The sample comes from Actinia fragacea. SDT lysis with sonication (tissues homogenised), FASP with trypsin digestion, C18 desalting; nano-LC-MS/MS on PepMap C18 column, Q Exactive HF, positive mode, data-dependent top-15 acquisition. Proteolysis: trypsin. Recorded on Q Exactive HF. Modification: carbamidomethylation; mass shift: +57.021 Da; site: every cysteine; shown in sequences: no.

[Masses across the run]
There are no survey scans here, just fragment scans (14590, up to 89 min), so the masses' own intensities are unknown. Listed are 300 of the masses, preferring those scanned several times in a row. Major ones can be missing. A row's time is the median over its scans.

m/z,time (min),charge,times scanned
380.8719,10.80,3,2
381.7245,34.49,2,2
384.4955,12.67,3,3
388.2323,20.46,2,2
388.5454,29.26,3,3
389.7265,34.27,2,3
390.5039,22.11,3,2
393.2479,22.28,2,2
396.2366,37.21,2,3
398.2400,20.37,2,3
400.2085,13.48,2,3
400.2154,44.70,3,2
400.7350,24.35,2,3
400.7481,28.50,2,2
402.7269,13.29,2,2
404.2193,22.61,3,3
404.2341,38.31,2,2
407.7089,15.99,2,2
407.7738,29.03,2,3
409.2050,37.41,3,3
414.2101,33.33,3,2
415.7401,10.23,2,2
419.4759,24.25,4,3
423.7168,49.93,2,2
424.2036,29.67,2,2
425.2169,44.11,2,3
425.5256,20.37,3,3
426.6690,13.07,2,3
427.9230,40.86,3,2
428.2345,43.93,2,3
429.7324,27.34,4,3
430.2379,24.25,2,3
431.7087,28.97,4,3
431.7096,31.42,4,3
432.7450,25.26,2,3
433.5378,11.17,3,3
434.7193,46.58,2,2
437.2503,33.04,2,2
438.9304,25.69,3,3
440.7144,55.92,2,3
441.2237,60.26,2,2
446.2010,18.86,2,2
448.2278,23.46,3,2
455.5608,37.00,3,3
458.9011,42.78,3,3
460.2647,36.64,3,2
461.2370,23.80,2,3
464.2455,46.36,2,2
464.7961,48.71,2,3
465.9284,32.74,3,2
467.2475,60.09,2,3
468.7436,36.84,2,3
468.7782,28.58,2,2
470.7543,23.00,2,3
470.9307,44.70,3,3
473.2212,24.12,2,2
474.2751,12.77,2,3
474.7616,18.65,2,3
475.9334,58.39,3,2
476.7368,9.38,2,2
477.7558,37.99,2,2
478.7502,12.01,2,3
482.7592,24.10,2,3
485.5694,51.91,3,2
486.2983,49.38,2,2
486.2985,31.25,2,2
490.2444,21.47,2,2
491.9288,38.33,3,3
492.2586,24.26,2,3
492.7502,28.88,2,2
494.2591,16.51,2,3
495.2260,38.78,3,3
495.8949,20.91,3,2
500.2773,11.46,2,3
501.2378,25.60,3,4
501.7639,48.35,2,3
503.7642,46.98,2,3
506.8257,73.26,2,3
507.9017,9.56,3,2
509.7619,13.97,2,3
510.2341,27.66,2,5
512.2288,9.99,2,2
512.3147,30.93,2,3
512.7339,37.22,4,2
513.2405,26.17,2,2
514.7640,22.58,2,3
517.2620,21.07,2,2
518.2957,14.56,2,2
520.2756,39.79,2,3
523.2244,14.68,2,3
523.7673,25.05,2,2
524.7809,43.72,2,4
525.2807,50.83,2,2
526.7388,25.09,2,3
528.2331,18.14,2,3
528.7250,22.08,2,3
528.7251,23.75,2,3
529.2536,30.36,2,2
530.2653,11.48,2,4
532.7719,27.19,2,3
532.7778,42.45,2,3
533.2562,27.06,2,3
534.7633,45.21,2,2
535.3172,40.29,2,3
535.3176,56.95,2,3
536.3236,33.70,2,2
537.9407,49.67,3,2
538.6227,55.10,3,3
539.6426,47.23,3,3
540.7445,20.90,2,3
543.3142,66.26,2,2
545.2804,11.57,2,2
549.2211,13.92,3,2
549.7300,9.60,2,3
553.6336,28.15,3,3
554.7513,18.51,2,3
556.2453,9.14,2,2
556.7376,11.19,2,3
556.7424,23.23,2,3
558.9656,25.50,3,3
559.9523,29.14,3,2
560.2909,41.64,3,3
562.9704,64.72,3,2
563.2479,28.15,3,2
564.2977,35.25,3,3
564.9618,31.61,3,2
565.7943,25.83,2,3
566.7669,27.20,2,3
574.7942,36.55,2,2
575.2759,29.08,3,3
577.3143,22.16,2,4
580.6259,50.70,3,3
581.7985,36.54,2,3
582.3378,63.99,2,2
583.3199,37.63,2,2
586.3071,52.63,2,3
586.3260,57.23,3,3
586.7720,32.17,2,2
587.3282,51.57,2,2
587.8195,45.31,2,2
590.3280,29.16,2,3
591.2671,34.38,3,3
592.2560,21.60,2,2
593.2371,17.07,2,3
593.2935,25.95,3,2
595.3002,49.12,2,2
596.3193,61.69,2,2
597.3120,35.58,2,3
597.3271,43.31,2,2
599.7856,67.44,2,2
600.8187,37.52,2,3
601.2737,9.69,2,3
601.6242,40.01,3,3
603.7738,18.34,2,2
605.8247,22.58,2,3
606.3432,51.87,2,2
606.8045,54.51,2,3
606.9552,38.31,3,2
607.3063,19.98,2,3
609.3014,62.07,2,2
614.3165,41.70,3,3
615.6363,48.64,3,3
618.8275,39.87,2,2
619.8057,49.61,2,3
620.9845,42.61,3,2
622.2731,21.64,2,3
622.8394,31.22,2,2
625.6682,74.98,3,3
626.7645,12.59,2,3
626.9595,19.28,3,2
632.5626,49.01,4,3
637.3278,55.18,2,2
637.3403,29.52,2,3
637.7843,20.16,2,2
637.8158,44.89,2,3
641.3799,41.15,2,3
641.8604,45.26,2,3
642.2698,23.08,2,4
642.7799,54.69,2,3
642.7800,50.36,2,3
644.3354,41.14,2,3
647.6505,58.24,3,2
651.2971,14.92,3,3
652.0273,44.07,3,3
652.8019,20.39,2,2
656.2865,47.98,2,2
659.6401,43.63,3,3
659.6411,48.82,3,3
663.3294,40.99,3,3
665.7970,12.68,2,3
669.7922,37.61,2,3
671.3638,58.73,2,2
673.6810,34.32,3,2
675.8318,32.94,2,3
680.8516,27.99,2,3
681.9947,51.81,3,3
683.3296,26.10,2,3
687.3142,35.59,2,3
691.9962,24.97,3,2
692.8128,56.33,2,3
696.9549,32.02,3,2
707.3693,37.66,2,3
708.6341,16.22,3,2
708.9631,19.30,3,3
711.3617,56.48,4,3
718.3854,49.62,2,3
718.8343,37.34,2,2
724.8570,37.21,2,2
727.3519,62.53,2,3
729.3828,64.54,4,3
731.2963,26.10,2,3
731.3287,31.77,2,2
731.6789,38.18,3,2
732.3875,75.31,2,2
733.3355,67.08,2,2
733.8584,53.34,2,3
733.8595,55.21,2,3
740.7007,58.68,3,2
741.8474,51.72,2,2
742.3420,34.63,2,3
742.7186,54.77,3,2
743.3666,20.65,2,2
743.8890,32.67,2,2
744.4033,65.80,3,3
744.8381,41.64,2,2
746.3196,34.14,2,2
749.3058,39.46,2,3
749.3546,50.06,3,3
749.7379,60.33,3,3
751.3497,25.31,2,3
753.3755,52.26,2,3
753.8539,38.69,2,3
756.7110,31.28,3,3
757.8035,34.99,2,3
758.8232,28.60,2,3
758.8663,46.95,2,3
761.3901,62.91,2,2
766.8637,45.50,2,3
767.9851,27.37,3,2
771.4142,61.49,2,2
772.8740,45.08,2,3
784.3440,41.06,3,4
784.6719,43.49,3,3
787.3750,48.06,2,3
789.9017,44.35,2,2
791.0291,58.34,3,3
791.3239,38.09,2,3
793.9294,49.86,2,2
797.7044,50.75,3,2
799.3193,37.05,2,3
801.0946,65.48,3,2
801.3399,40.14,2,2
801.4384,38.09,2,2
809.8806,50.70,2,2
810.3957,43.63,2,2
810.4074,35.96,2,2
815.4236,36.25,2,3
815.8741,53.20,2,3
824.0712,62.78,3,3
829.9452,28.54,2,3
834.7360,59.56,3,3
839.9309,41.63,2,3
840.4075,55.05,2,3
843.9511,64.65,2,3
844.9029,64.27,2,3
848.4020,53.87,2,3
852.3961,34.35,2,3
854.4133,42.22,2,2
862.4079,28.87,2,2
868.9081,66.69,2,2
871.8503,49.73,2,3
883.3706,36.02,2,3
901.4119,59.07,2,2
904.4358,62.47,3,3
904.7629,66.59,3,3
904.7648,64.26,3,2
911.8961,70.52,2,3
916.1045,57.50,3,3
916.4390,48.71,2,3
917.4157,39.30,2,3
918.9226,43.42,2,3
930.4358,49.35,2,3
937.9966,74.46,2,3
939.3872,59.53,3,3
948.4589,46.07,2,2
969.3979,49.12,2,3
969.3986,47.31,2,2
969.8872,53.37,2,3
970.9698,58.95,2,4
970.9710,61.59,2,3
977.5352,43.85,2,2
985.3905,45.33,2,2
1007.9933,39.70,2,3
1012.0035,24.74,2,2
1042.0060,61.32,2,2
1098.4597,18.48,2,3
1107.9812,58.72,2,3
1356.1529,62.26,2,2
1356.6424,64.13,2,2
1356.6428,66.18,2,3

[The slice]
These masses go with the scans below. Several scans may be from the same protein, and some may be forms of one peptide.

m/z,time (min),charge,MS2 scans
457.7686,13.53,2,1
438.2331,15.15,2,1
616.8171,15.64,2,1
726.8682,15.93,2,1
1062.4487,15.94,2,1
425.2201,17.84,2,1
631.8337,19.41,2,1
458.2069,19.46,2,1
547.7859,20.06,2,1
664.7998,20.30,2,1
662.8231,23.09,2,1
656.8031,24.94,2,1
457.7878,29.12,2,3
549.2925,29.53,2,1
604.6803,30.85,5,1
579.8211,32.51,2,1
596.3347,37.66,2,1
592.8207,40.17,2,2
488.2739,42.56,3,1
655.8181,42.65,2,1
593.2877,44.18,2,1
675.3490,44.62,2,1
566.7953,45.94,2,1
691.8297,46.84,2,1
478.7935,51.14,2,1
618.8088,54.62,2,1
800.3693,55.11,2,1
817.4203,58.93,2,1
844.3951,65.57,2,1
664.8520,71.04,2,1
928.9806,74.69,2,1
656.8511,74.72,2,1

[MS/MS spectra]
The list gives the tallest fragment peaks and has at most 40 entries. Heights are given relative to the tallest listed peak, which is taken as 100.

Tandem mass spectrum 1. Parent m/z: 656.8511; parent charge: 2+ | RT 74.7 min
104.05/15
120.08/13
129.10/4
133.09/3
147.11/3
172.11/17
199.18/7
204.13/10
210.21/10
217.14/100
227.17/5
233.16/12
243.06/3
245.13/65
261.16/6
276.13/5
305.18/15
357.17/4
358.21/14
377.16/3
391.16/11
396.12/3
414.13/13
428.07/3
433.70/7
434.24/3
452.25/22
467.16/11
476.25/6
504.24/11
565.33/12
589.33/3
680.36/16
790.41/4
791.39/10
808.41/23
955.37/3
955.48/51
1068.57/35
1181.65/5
Interpretation: MLLFQDIFTGK
Match confidence: almost certain, 99%
Next best: none
Source protein: Translationally-controlled tumor protein homolog (LOC116291963, A0A6P8HQX1, Actinia tenebrosa)
Annotation: {"217.14": "a2", "245.13": "b2", "955.48": "y8", "1068.57": "y9", "808.41": "y7", "452.25": "y4", "680.36": "y6", "104.05": "immonium M", "305.18": "y3", "358.21": "b3", "120.08": "immonium F", "565.33": "y5", "233.16": "int LF-CO", "504.24": "int LFQD", "391.16": "int FQD", "204.13": "y2", "791.39": "y7-NH3", "199.18": "int LL-CO", "261.16": "int LF", "276.13": "int FQ", "1181.65": "y10", "227.17": "int LL", "129.10": "y1-H2O", "357.17": "int QDI", "790.41": "y7-H2O", "434.24": "y4-H2O", "147.11": "y1"}

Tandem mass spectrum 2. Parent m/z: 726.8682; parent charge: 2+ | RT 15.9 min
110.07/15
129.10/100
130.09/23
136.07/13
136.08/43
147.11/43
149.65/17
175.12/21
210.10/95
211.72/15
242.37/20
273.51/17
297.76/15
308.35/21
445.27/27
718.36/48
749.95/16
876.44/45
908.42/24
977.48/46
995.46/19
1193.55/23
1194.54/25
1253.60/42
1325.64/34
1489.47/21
Interpretation: KAFETSASGEGGAIK
Match confidence: almost certain, 99%
Next best: none
Source protein: Sorbitol dehydrogenase (LOC116290256, A0A6P8HKA1, Actinia tenebrosa)
Annotation: {"129.10": "y1-H2O", "718.36": "y8", "977.48": "y11", "876.44": "y10", "147.11": "y1", "1253.60": "y13", "445.27": "y5", "1193.55": "b13", "130.09": "y1-NH3"}

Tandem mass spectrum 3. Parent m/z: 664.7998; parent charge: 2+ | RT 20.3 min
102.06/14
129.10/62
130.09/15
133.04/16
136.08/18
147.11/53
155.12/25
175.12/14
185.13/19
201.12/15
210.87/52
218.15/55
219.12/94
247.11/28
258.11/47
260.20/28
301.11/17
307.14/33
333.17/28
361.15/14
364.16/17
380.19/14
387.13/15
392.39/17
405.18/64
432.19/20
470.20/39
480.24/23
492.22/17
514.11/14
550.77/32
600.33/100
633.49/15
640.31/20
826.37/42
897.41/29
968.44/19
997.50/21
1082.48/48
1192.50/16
Interpretation: M(+15.99)VNAAGEAVYCK
Match confidence: almost certain, 99%
Next best: none
Source protein: Catalase (LOC116300772, A0A6P8IFP3, Actinia tenebrosa)
Annotation: {"219.12": "a2", "405.18": "y7-NH3^2", "129.10": "y1-H2O", "147.11": "y1", "1082.48": "y10", "258.11": "int AGE", "826.37": "y7", "470.20": "y3", "307.14": "y2", "897.41": "y8", "247.11": "b2", "432.19": "b4", "640.31": "y5", "968.44": "y9", "136.08": "immonium Y", "133.04": "immonium C(cam)", "130.09": "y1-NH3", "361.15": "b3", "102.06": "immonium E"}

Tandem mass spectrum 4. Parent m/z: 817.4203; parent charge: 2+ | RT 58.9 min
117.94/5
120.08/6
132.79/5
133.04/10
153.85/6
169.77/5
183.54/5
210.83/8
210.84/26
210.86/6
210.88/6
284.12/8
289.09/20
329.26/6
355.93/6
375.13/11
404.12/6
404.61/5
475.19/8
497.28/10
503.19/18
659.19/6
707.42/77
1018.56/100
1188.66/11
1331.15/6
Interpretation: DVCAGLPVDPLPQPR
Match confidence: highly likely, 90%
Next best: none
Source protein: Urocanate hydratase (LOC116301404, A0A6P8IHL3, Actinia tenebrosa)
Annotation: {"1018.56": "y9", "707.42": "y6", "289.09": "int CAG", "503.19": "b5", "1188.66": "y11", "375.13": "b3", "133.04": "immonium C(cam)", "497.28": "y4", "475.19": "a5"}

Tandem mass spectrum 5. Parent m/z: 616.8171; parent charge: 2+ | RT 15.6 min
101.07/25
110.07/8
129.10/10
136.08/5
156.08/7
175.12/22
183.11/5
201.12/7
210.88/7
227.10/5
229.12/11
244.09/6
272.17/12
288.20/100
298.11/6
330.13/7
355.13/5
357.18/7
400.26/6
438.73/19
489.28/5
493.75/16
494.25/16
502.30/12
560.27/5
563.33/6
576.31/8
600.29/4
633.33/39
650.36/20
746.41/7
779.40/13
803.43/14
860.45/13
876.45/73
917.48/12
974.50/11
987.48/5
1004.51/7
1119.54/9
Interpretation: IDQPESYKPR
Match confidence: almost certain, 99%
Next best: none
Source protein: Gelsolin-like protein 1 (LOC116300251, A0A6P8IEX9, Actinia tenebrosa)
Annotation: {"876.45": "y7", "633.33": "y5-NH3", "101.07": "immonium Q", "175.12": "y1", "650.36": "y5", "438.73": "y7^2", "493.75": "y8-H2O^2", "494.25": "y8-NH3^2", "779.40": "y6", "272.17": "y2", "229.12": "b2", "1119.54": "y9", "201.12": "a2", "1004.51": "y8", "357.18": "b3", "563.33": "y4", "244.09": "int DQ", "400.26": "y3", "987.48": "y8-NH3", "227.10": "int PE", "560.27": "y9^2", "136.08": "immonium Y"}

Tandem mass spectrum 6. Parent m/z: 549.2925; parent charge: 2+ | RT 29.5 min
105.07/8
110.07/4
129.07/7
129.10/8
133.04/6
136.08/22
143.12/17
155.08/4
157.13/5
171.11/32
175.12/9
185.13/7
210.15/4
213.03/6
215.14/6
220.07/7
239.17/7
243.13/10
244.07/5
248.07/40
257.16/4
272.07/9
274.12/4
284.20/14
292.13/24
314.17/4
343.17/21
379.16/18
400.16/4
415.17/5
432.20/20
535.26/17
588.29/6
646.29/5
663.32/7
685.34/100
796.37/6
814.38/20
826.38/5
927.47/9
Interpretation: VAIEPGVPCR
Match confidence: almost certain, 99%
Next best: none
Source protein: Sorbitol dehydrogenase (LOC116290256, A0A6P8HKA1, Actinia tenebrosa)
Annotation: {"685.34": "y6", "171.11": "b2", "343.17": "y6^2", "432.20": "y3", "814.38": "y7", "143.12": "a2", "284.20": "b3", "243.13": "int IE", "175.12": "y1", "927.47": "y8", "185.13": "int AI", "133.04": "immonium C(cam)", "588.29": "y5", "796.37": "y7-H2O", "215.14": "int IE-CO", "157.13": "int AI-CO", "415.17": "y3-NH3", "314.17": "int AIE", "155.08": "int PG"}

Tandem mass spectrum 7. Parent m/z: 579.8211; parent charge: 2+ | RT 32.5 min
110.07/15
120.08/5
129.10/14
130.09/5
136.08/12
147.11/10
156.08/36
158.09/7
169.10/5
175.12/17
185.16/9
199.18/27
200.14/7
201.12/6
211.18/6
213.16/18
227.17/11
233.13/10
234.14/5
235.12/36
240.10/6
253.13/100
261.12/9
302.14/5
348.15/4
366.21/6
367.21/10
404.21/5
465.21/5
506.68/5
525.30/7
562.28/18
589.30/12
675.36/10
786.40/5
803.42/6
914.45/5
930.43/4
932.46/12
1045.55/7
Interpretation: ILEQLGTAADK
Match confidence: almost certain, 99%
Next best: none
Source protein: Sorbitol dehydrogenase (LOC116290256, A0A6P8HKA1, Actinia tenebrosa)
Annotation: {"199.18": "a2", "562.28": "y6", "129.10": "y1-H2O", "932.46": "y9", "227.17": "b2", "147.11": "y1", "675.36": "y7", "1045.55": "y10", "803.42": "y8", "914.45": "y9-H2O", "786.40": "y8-NH3", "404.21": "y4", "130.09": "y1-NH3"}

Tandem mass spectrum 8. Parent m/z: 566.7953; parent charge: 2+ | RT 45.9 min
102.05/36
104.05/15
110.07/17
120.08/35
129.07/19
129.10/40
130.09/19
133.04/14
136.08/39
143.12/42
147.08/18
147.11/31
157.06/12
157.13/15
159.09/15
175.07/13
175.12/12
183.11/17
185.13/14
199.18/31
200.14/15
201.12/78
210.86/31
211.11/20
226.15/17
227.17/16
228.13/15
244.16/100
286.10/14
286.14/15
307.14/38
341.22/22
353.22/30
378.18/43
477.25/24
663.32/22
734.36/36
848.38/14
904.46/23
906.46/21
Interpretation: EVGIAWVACK
Match confidence: almost certain, 99%
Next best: none
Source protein: Uncharacterized protein LOC116291913 (LOC116291913, A0A6P8HGN3, Actinia tenebrosa)
Annotation: {"201.12": "a2", "378.18": "y3", "129.10": "y1-H2O", "307.14": "y2", "102.05": "a1", "734.36": "y6", "147.11": "y1", "477.25": "y4", "904.46": "y8", "341.22": "int VGIA", "663.32": "y5", "211.11": "b2-H2O", "130.09": "y1-NH3", "286.14": "b3", "159.09": "immonium W", "133.04": "immonium C(cam)"}

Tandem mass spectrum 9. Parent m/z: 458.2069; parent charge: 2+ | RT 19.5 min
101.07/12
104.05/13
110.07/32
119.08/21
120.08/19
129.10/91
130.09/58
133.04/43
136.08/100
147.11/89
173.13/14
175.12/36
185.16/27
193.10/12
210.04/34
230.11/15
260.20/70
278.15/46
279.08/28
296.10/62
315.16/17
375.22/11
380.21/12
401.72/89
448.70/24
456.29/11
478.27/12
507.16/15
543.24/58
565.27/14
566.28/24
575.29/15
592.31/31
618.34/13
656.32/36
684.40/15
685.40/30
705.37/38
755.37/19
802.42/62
Interpretation: CYNSIMK
Match confidence: almost certain, 99%
Next best: none
Source protein: a variant or close relative of Actin, cytoplasmic-like (LOC116305986, A0A6P8IXP3, Actinia tenebrosa)
Annotation: {"136.08": "immonium Y", "129.10": "y1-H2O", "147.11": "y1", "296.10": "a2", "130.09": "y1-NH3", "278.15": "y2", "133.04": "a1", "592.31": "y5", "755.37": "y6", "315.16": "int NSI", "575.29": "y5-NH3", "507.16": "b4-H2O", "104.05": "immonium M", "478.27": "y4"}

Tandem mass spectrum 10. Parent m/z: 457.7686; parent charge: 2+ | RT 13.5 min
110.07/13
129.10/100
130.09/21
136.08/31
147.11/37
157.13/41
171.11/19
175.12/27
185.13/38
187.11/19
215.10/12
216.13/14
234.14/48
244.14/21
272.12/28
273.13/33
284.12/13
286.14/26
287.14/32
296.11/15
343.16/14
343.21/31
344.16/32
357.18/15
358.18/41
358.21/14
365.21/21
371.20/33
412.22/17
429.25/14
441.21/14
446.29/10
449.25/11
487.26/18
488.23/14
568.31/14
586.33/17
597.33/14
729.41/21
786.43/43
Interpretation: no confident match

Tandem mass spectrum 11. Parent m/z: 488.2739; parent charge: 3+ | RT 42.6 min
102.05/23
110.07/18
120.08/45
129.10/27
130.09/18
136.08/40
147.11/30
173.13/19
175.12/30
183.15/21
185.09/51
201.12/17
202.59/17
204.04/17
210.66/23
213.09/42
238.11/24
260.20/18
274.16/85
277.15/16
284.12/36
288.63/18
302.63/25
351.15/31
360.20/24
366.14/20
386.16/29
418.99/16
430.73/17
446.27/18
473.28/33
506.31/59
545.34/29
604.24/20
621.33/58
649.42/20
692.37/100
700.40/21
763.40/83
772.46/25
Interpretation: HEHAEPLLYLIK
Match confidence: almost certain, 99%
Next best: none
Source protein: Uncharacterized protein LOC116293405 (LOC116293405, A0A6P8HNS4, Actinia tenebrosa)
Annotation: {"136.08": "immonium Y", "351.15": "b6^2", "147.11": "y1", "386.16": "b3-H2O", "129.10": "y1-H2O", "302.63": "b5^2", "238.11": "b4^2", "102.05": "immonium E", "649.42": "y5", "604.24": "b5", "110.07": "immonium H", "130.09": "y1-NH3", "260.20": "y2", "202.59": "b3^2"}

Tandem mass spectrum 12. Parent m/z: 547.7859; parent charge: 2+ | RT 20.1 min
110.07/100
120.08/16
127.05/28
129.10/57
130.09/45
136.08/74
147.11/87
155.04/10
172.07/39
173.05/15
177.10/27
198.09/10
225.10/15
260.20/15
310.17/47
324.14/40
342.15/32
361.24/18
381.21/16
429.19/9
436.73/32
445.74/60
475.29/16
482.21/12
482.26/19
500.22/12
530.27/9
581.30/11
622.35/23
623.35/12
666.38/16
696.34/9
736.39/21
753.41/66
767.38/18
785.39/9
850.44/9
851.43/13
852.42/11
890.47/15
Interpretation: GFHSAITAYK
Match confidence: more likely than not, 75%
Next best: none
Annotation: {"110.07": "immonium H", "147.11": "y1", "136.08": "immonium Y", "753.41": "y7", "445.74": "y8^2", "129.10": "y1-H2O", "310.17": "y2", "130.09": "y1-NH3", "324.14": "b3-H2O", "436.73": "y8-H2O^2", "342.15": "b3", "177.10": "a2", "482.26": "y4", "767.38": "b8-H2O", "666.38": "y6", "120.08": "immonium F", "381.21": "y3", "225.10": "int HS", "890.47": "y8", "500.22": "b5", "482.21": "b5-H2O", "785.39": "b8", "429.19": "b4", "696.34": "b7-H2O"}

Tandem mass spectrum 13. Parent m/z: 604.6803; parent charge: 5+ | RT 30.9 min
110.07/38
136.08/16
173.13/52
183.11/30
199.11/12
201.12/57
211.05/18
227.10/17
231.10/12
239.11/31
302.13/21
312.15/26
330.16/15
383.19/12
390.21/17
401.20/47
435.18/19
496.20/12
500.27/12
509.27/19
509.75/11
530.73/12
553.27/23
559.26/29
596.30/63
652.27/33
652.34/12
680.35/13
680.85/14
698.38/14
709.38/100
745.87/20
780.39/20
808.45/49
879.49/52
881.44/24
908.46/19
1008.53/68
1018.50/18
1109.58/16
Interpretation: THCGIHNMHTNPEMLEVHTQVYGTGR
Match confidence: highly likely, 90%
Next best: none
Source protein: Uncharacterized protein LOC116290232 (LOC116290232, A0A6P8H9G2, Actinia tenebrosa)
Annotation: {"110.07": "immonium H", "652.27": "b11^2", "239.11": "b2", "881.44": "y8", "553.27": "y5", "745.87": "y13^2", "780.39": "y7", "435.18": "b11^3", "1018.50": "y9", "390.21": "y4", "136.08": "immonium Y", "680.85": "y12^2 isotope", "680.35": "y12^2", "652.34": "y6", "509.75": "y9^2"}
Looks chimeric with: VTEAVLSAQYK (2+), giving b2 201.12, b3 330.16, b4 401.20, b5 500.27, y4 509.27, y5 596.30, y6 709.38, y7 808.45, y8 879.49, y9 1008.53, y10 1109.58

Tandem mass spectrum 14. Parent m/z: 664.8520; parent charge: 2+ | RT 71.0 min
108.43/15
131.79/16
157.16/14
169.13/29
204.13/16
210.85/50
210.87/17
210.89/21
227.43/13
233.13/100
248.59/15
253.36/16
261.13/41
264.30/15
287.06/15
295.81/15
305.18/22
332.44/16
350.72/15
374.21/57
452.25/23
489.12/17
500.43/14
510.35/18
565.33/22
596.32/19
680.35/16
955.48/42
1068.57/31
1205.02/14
Relative to scan 1, the neutral mass is about 16.00 Da heavier. The peaks in common include that scan's y2, y3, y4, y5, y6, y8 and y9. Moved by the same mass: scan 1's b2 to 261.13, b3 to 374.21.
Interpretation: M(+15.99)LLFQDIFTGK
Match confidence: almost certain, 99%
Next best: none
Source protein: Translationally-controlled tumor protein homolog (LOC116291963, A0A6P8HQX1, Actinia tenebrosa)
Annotation: {"233.13": "a2", "374.21": "b3", "955.48": "y8", "261.13": "b2", "1068.57": "y9", "452.25": "y4", "565.33": "y5", "305.18": "y3", "680.35": "y6", "204.13": "y2"}

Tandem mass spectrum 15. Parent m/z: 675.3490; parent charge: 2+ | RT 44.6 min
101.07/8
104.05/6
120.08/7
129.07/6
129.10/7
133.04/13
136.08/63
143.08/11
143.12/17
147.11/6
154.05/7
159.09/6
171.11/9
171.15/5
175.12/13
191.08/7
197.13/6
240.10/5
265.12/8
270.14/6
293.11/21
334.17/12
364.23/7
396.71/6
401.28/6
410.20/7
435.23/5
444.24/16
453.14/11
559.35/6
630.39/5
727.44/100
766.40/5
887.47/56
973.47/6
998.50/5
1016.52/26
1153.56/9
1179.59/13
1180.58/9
Interpretation: GIYECPAGTILR
Match confidence: almost certain, 99%
Next best: none
Source protein: Argininosuccinate synthase (LOC116307086, A0A6P8J0R4, Actinia tenebrosa)
Annotation: {"727.44": "y7", "136.08": "immonium Y", "887.47": "y8", "1016.52": "y9", "293.11": "int YE", "143.12": "a2", "444.24": "y8^2", "175.12": "y1", "133.04": "immonium C(cam)", "334.17": "b3", "453.14": "int YEC", "171.11": "b2", "101.07": "int AG-CO", "265.12": "int YE-CO", "364.23": "y7^2", "401.28": "y3", "129.07": "int AG", "559.35": "y5", "998.50": "y9-H2O", "630.39": "y6", "435.23": "y8-H2O^2"}

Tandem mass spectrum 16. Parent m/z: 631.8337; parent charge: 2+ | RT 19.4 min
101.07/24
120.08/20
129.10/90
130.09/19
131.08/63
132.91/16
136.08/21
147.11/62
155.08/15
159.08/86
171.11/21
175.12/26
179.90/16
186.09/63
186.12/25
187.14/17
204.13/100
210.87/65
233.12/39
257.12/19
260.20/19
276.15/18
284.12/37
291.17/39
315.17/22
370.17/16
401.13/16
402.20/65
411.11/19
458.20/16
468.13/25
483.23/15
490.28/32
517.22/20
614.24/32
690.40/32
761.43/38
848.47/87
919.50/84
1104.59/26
Interpretation: SAGQASATVTIEK
Match confidence: almost certain, 99%
Next best: none
Source protein: Fasciclin-2-like isoform X1 (LOC116302270, A0A6P8ILU3, Actinia tenebrosa)
Annotation: {"129.10": "y1-H2O", "848.47": "y8", "159.08": "b2", "919.50": "y9", "131.08": "a2", "147.11": "y1", "761.43": "y7", "490.28": "y4", "690.40": "y6", "1104.59": "y11", "101.07": "immonium Q", "257.12": "int AGQ", "130.09": "y1-NH3", "276.15": "y2"}

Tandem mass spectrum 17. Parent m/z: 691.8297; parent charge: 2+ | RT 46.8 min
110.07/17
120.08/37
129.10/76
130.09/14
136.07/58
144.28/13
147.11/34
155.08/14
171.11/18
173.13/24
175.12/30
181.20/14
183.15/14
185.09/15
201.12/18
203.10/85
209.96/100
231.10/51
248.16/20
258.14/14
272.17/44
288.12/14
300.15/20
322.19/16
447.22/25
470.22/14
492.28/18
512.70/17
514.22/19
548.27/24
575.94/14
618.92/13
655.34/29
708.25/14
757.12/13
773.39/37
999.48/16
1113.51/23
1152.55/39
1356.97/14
Interpretation: TEGPDDIYLMTK
Match confidence: almost certain, 99%
Next best: none
Source protein: Argininosuccinate synthase (LOC116307086, A0A6P8J0R4, Actinia tenebrosa)
Annotation: {"203.10": "a2", "129.10": "y1-H2O", "136.07": "immonium Y", "231.10": "b2", "1152.55": "y10", "147.11": "y1", "655.34": "y5", "548.27": "y9^2", "248.16": "y2", "492.28": "y4", "288.12": "b3", "130.09": "y1-NH3"}

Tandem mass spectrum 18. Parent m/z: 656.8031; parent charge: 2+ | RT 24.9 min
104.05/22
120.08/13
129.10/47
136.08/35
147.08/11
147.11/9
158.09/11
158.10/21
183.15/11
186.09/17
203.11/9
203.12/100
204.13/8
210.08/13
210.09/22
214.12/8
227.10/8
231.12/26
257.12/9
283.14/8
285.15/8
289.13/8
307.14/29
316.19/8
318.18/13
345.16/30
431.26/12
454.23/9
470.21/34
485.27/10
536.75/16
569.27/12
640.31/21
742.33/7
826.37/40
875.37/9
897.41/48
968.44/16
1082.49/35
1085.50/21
Against scan 3, this peptide measures about 15.99 Da lighter. Recurring here: that scan's y1, y2, y3, y5, y7, y8, y9 and y10. Shifted by that mass: scan 3's b2 to 231.12, b3 to 345.16.
Interpretation: MVNAAGEAVYCK
Match confidence: almost certain, 99%
Next best: none
Source protein: Catalase (LOC116300772, A0A6P8IFP3, Actinia tenebrosa)
Annotation: {"203.12": "a2", "897.41": "y8", "129.10": "y1-H2O", "826.37": "y7", "136.08": "immonium Y", "1082.49": "y10", "470.21": "y3", "345.16": "b3", "307.14": "y2", "231.12": "b2", "104.05": "immonium M", "640.31": "y5", "186.09": "int NA", "968.44": "y9", "569.27": "y4", "158.09": "int NA-CO", "147.11": "y1", "257.12": "int NAA", "214.12": "int VN", "285.15": "int VNA", "289.13": "y2-H2O"}

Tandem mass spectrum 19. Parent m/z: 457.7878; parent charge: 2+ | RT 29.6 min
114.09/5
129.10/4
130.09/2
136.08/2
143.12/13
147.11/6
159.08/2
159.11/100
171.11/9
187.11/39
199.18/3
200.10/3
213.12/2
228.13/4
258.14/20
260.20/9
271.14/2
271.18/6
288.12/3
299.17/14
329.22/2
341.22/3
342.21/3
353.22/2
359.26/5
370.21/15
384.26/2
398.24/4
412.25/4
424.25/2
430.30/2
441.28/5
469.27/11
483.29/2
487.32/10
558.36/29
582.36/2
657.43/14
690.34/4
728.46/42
Interpretation: SVAVAGAVIK
Match confidence: almost certain, 99%
Next best: none
Source protein: DELTA-actitoxin-Afr1d (P0DUW9, Actinia fragacea)
Annotation: {"159.11": "a2", "728.46": "y8", "187.11": "b2", "558.36": "y6", "258.14": "b3", "657.43": "y7", "299.17": "int AVAG", "143.12": "int VA-CO", "487.32": "y5", "260.20": "y2", "171.11": "int VA", "147.11": "y1", "359.26": "y3", "228.13": "int VAG", "129.10": "y1-H2O", "200.10": "int AGA", "341.22": "int VAVA", "329.22": "y7^2", "430.30": "y4", "130.09": "y1-NH3"}

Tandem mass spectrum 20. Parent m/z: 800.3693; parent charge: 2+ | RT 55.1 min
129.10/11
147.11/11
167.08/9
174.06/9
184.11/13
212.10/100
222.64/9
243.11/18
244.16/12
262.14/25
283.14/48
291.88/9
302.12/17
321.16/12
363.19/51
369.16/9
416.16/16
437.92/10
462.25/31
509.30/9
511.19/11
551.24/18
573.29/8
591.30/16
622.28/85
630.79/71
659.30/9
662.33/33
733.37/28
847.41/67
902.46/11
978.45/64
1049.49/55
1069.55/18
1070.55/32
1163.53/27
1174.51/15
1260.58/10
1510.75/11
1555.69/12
Interpretation: (-17.03)-QDLPNAMNAAEVTDK
Match confidence: almost certain, 99%
Next best: none
Source protein: ADP-ribosylation factor (LOC116301791, A0A6P8IJ18, Actinia tenebrosa)
Annotation: {"212.10": "int PN", "622.28": "b6", "630.79": "y12^2", "847.41": "y8", "978.45": "y9", "1049.49": "y10", "363.19": "y3", "283.14": "int PNA", "662.33": "y6", "462.25": "y4", "733.37": "y7", "1163.53": "y11", "262.14": "y2", "551.24": "b5", "591.30": "y5", "184.11": "int PN-CO", "147.11": "y1", "129.10": "y1-H2O", "1260.58": "y12"}

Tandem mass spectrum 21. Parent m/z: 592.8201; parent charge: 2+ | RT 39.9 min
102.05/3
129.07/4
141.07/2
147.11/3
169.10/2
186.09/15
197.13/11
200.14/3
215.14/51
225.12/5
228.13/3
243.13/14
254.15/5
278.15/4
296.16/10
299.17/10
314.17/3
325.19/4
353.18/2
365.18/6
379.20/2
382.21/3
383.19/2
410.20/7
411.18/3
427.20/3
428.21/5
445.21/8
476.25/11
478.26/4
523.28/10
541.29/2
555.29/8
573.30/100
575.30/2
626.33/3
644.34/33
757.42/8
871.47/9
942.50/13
Interpretation: EIANLAPPTMK
Match confidence: almost certain, 99%
Next best: none
Source protein: a variant or close relative of Actin, cytoplasmic-like (LOC116305986, A0A6P8IXP3, Actinia tenebrosa)
Annotation: {"573.30": "y5", "215.14": "a2", "644.34": "y6", "186.09": "int AN", "243.13": "b2", "942.50": "y9", "476.25": "y4", "299.17": "int IAN", "296.16": "b3-H2O", "523.28": "b5-H2O", "871.47": "y8", "555.29": "y5-H2O", "757.42": "y7", "410.20": "b4-H2O", "225.12": "b2-H2O", "428.21": "b4", "278.15": "y2", "411.18": "b4-NH3", "427.20": "int PPTM", "626.33": "y6-H2O", "228.13": "int NL", "147.11": "y1", "200.14": "int NL-CO", "102.05": "a1", "314.17": "b3", "541.29": "b5", "379.20": "y3", "169.10": "int AP"}

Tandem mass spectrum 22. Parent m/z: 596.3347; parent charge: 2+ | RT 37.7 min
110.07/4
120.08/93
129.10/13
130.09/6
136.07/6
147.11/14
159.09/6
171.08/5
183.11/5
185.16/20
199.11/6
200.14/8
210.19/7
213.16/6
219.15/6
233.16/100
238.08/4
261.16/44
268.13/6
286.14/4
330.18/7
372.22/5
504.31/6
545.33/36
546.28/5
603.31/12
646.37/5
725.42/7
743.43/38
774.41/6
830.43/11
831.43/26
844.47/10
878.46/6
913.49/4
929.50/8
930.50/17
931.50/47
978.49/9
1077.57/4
Interpretation: FLSTPTPSTLK
Match confidence: almost certain, 99%
Next best: none
Source protein: Fasciclin-2-like isoform X1 (LOC116302270, A0A6P8ILU3, Actinia tenebrosa)
Annotation: {"233.16": "a2", "120.08": "immonium F", "931.50": "y9", "261.16": "b2", "743.43": "y7", "545.33": "y5", "147.11": "y1", "129.10": "y1-H2O", "844.47": "y8", "330.18": "b3-H2O", "725.42": "y7-H2O", "130.09": "y1-NH3", "199.11": "int TP", "268.13": "int STP-H2O", "546.28": "b5", "372.22": "y7^2", "646.37": "y6", "913.49": "y9-H2O", "286.14": "int STP"}

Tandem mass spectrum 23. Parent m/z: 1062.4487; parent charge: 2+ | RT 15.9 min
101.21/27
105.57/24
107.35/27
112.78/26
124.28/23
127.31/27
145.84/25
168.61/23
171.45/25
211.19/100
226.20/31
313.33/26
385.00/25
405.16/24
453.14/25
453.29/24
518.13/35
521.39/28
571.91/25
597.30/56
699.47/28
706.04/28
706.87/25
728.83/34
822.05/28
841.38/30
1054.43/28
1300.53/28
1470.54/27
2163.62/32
Interpretation: unknown

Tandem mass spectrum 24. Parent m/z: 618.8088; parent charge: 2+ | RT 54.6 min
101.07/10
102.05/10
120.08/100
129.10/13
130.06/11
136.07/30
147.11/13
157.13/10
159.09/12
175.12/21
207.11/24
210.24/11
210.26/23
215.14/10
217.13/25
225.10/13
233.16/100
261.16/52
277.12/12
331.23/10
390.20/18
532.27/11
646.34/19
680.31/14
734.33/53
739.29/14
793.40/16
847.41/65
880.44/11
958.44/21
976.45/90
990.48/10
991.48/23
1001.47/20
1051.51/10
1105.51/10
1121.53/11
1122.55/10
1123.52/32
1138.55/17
Interpretation: LFELSDRDEL
Match confidence: almost certain, 99%
Next best: none
Source protein: Uncharacterized protein LOC116297769 isoform X2 (LOC116297769, A0A6P8I293, Actinia tenebrosa)
Annotation: {"120.08": "immonium F", "233.16": "a2", "976.45": "y8", "847.41": "y7", "734.33": "y6", "261.16": "b2", "1123.52": "y9", "958.44": "y8-H2O", "390.20": "b3", "277.12": "int FE", "532.27": "y4", "102.05": "immonium E", "1105.51": "b9"}

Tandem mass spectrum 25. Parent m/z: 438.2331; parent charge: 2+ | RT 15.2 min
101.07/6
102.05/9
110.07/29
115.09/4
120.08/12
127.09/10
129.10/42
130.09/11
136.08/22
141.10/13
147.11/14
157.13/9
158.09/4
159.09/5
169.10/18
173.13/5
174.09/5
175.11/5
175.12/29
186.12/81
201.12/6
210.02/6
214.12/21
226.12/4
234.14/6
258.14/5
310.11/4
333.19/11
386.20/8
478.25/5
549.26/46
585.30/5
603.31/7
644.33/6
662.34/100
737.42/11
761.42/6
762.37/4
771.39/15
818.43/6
Interpretation: NVLSESAR
Match confidence: almost certain, 99%
Next best: none
Source protein: ES1 protein homolog, mitochondrial-like (LOC116292009, A0A6P8HR42, Actinia tenebrosa)
Annotation: {"662.34": "y6", "186.12": "a2", "549.26": "y5", "175.12": "y1", "214.12": "b2", "333.19": "y3", "102.05": "immonium E", "761.42": "y7", "644.33": "y6-H2O", "201.12": "int LS", "173.13": "int LS-CO", "158.09": "y1-NH3"}

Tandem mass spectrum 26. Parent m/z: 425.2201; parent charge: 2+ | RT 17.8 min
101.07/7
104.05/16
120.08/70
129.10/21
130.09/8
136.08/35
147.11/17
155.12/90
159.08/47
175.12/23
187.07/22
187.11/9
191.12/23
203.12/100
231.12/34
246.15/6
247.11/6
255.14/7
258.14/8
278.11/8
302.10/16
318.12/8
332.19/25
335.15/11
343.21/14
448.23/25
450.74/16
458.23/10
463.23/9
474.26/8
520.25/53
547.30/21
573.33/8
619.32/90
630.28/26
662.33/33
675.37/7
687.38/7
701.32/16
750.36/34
Interpretation: VMVGMGQK
Match confidence: almost certain, 99%
Next best: none
Source protein: Actin, cytoplasmic-like (LOC116305986, A0A6P8IXP3, Actinia tenebrosa)
Annotation: {"203.12": "a2", "619.32": "y6", "520.25": "y5", "231.12": "b2", "750.36": "y7", "332.19": "y3", "129.10": "y1-H2O", "147.11": "y1", "104.05": "immonium M", "463.23": "y4", "258.14": "y2-NH3", "130.09": "y1-NH3", "101.07": "immonium Q"}

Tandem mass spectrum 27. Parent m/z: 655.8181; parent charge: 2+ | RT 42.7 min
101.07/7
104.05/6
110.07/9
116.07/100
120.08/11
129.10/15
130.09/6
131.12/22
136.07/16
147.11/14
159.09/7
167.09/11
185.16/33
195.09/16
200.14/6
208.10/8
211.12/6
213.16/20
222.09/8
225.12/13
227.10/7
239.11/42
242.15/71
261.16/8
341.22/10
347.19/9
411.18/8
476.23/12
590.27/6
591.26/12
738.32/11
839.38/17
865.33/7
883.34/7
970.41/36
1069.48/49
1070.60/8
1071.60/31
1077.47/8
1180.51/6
Interpretation: IQVMTFDEAEK
Match confidence: almost certain, 99%
Next best: none
Source protein: Catalase (LOC116300772, A0A6P8IFP3, Actinia tenebrosa)
Annotation: {"242.15": "b2", "1069.48": "y9", "970.41": "y8", "839.38": "y7", "129.10": "y1-H2O", "147.11": "y1", "225.12": "b2-NH3", "476.23": "y4", "591.26": "y5", "738.32": "y6", "120.08": "immonium F", "341.22": "b3", "347.19": "y3", "101.07": "immonium Q", "130.09": "y1-NH3", "104.05": "immonium M", "590.27": "y10-H2O^2", "1180.51": "y10-NH3"}

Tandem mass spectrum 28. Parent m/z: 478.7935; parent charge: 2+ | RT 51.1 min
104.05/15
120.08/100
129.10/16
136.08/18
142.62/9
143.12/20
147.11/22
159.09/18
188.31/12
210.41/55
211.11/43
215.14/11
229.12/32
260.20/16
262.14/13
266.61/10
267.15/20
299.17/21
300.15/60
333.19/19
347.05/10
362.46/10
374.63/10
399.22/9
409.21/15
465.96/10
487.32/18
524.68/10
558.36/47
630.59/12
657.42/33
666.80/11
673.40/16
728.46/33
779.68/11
Against scan 19, the neutral mass is about 42.01 Da heavier. Shared peaks include that scan's y1, y2, y5, y6, y7 and y8. Shifted by that mass: that scan's b2 to 229.12, b3 to 300.15.
Interpretation: (+42.01)-SVAVAGAVIK
Match confidence: almost certain, 99%
Next best: none
Source protein: DELTA-actitoxin-Afr1d (P0DUW9, Actinia fragacea)
Annotation: {"300.15": "b3", "558.36": "y6", "211.11": "b2-H2O", "728.46": "y8", "657.42": "y7", "229.12": "b2", "147.11": "y1", "299.17": "int AVAG", "487.32": "y5", "260.20": "y2", "129.10": "y1-H2O", "399.22": "b4"}

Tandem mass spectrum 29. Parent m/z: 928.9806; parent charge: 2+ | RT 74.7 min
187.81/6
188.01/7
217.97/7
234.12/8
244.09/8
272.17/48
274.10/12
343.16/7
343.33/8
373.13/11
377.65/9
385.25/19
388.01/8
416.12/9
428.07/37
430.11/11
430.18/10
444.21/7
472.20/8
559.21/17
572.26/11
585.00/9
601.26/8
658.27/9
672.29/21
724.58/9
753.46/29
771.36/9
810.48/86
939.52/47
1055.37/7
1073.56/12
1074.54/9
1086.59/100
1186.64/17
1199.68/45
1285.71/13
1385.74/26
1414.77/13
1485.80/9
Interpretation: VAGDEWLFEGPGTLIPR
Match confidence: almost certain, 99%
Next best: none
Source protein: Major vault protein (LOC116290889, A0A6P8HMK9, Actinia tenebrosa)
Annotation: {"1086.59": "y10", "810.48": "y8", "272.17": "y2", "939.52": "y9", "1199.68": "y11", "753.46": "y7", "1385.74": "y12", "385.25": "y3", "373.13": "int AGDE", "771.36": "b7", "658.27": "b6", "472.20": "b5", "244.09": "int AGD", "444.21": "a5", "343.16": "b4"}

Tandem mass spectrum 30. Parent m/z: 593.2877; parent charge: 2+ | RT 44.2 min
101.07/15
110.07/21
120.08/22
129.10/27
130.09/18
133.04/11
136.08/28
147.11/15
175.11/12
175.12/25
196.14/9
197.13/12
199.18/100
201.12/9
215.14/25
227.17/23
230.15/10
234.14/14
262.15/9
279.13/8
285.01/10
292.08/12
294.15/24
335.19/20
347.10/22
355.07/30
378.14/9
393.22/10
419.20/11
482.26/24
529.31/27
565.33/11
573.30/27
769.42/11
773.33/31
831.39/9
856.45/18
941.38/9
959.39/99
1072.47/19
Interpretation: ILGECMFTSK
Match confidence: almost certain, 99%
Next best: none
Source protein: Uncharacterized protein LOC116287357 (LOC116287357, A0A6P8H0D8, Actinia tenebrosa)
Annotation: {"199.18": "a2", "959.39": "y8", "773.33": "y6", "129.10": "y1-H2O", "482.26": "y4", "227.17": "b2", "120.08": "immonium F", "347.10": "int GEC", "335.19": "y3", "1072.47": "y9", "130.09": "y1-NH3", "147.11": "y1", "234.14": "y2", "292.08": "int CM", "133.04": "immonium C(cam)", "941.38": "y8-H2O"}

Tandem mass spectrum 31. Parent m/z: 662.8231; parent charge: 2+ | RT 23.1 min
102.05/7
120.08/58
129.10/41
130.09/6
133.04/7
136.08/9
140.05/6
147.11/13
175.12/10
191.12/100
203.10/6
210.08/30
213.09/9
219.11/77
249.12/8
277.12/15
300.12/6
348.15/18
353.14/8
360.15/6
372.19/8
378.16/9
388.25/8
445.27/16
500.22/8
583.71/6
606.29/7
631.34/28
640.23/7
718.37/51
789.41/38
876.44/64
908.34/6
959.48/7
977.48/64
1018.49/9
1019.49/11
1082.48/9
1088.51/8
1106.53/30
Relative to scan 2, the neutral mass is about 128.09 Da lighter. Shared peaks include scan 2's y1, y5, y8, y10 and y11.
Interpretation: AFETSASGEGGAIK
Match confidence: almost certain, 99%
Next best: none
Source protein: Sorbitol dehydrogenase (LOC116290256, A0A6P8HKA1, Actinia tenebrosa)
Annotation: {"191.12": "a2", "219.11": "b2", "876.44": "y10", "977.48": "y11", "120.08": "immonium F", "718.37": "y8", "129.10": "y1-H2O", "789.41": "y9", "1106.53": "y12", "631.34": "y7", "348.15": "b3", "445.27": "y5", "277.12": "int FE", "147.11": "y1", "378.16": "int FET", "1088.51": "y12-H2O", "249.12": "int FE-CO", "388.25": "y4", "959.48": "y11-H2O", "102.05": "immonium E", "130.09": "y1-NH3", "360.15": "int FET-H2O"}

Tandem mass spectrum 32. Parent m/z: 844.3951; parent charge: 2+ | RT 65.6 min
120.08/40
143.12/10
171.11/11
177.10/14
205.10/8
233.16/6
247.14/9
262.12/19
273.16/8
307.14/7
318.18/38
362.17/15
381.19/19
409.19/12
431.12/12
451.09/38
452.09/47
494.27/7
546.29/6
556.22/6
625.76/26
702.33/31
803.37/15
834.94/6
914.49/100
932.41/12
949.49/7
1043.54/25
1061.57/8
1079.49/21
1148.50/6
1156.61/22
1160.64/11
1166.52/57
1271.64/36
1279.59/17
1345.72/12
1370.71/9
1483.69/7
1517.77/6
Interpretation: GFGFISFETPEEAEK
Match confidence: almost certain, 99%
Next best: none
Source protein: Polyadenylate-binding protein (LOC116287372, A0A6P8H2S9, Actinia tenebrosa)
Annotation: {"1166.52": "y10", "120.08": "immonium F", "318.18": "int GFI", "702.33": "y6", "1079.49": "y9", "381.19": "a4", "262.12": "b3", "1279.59": "y11", "803.37": "y7", "177.10": "a2", "932.41": "y8", "409.19": "b4", "205.10": "b2", "1483.69": "y13", "556.22": "int PEEAE", "1148.50": "y10-H2O"}

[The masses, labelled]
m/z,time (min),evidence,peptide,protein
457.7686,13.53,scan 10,unknown,-
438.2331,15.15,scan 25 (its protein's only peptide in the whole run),NVLSESAR,"ES1 protein homolog, mitochondrial-like (A0A6P8HR42) (rests on one peptide)"
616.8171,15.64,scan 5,IDQPESYKPR,Gelsolin-like protein 1 (A0A6P8IEX9)
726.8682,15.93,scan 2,KAFETSASGEGGAIK,Sorbitol dehydrogenase (A0A6P8HKA1)
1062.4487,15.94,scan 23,unknown,-
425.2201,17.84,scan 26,VMVGMGQK,"Actin, cytoplasmic-like (A0A6P8IXP3)"
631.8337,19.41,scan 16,SAGQASATVTIEK,Fasciclin-2-like isoform X1 (A0A6P8ILU3)
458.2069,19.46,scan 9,CYNSIMK,"a variant or close relative of Actin, cytoplasmic-like (A0A6P8IXP3)"
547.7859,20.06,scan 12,GFHSAITAYK (uncertain),-
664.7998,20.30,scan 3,M(+15.99)VNAAGEAVYCK,Catalase (A0A6P8IFP3)
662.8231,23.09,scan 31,AFETSASGEGGAIK,Sorbitol dehydrogenase (A0A6P8HKA1)
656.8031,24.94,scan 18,MVNAAGEAVYCK,Catalase (A0A6P8IFP3)
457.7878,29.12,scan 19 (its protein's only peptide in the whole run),SVAVAGAVIK,DELTA-actitoxin-Afr1d (P0DUW9) (rests on one peptide)
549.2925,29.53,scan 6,VAIEPGVPCR,Sorbitol dehydrogenase (A0A6P8HKA1)
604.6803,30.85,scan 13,THCGIHNMHTNPEMLEVHTQVYGTGR,Uncharacterized protein LOC116290232 (A0A6P8H9G2)
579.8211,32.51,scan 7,ILEQLGTAADK,Sorbitol dehydrogenase (A0A6P8HKA1)
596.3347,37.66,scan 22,FLSTPTPSTLK,Fasciclin-2-like isoform X1 (A0A6P8ILU3)
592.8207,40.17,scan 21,EIANLAPPTMK,"a variant or close relative of Actin, cytoplasmic-like (A0A6P8IXP3)"
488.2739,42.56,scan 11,HEHAEPLLYLIK,Uncharacterized protein LOC116293405 (A0A6P8HNS4)
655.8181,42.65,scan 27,IQVMTFDEAEK,Catalase (A0A6P8IFP3)
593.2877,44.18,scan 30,ILGECMFTSK,Uncharacterized protein LOC116287357 (A0A6P8H0D8)
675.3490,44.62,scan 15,GIYECPAGTILR,Argininosuccinate synthase (A0A6P8J0R4)
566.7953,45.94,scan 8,EVGIAWVACK,Uncharacterized protein LOC116291913 (A0A6P8HGN3)
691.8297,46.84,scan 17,TEGPDDIYLMTK,Argininosuccinate synthase (A0A6P8J0R4)
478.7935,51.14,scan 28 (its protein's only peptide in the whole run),(+42.01)-SVAVAGAVIK,DELTA-actitoxin-Afr1d (P0DUW9) (rests on one peptide)
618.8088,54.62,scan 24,LFELSDRDEL,Uncharacterized protein LOC116297769 isoform X2 (A0A6P8I293)
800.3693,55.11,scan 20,(-17.03)-QDLPNAMNAAEVTDK,ADP-ribosylation factor (A0A6P8IJ18)
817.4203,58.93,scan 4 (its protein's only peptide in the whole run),DVCAGLPVDPLPQPR,Urocanate hydratase (A0A6P8IHL3) (rests on one peptide)
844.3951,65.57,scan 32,GFGFISFETPEEAEK,Polyadenylate-binding protein (A0A6P8H2S9)
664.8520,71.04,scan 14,M(+15.99)LLFQDIFTGK,Translationally-controlled tumor protein homolog (A0A6P8HQX1)
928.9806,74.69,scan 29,VAGDEWLFEGPGTLIPR,Major vault protein (A0A6P8HMK9)
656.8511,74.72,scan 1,MLLFQDIFTGK,Translationally-controlled tumor protein homolog (A0A6P8HQX1)

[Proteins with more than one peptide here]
- Scans 2, 6, 7 and 31: 4 peptides of Sorbitol dehydrogenase (LOC116290256, A0A6P8HKA1, Actinia tenebrosa). These scans cover residues 89-98, 233-243 and 330-344 of its 351 residues.
- Scans 3, 18 and 27: 2 peptides of Catalase (LOC116300772, A0A6P8IFP3, Actinia tenebrosa). These scans cover residues 219-230 and 278-288 of its 509 residues.
- Scans 9, 21 and 26: 3 peptides of Actin, cytoplasmic-like (LOC116305986, A0A6P8IXP3, Actinia tenebrosa) or of its close relatives.
- Scans 15 and 17: 2 peptides of Argininosuccinate synthase (LOC116307086, A0A6P8J0R4, Actinia tenebrosa). These scans cover residues 211-222 and 291-302 of its 423 residues.
- Scans 16 and 22: 2 peptides of Fasciclin-2-like isoform X1 (LOC116302270, A0A6P8ILU3, Actinia tenebrosa). These scans cover residues 218-228 and 296-308 of its 831 residues.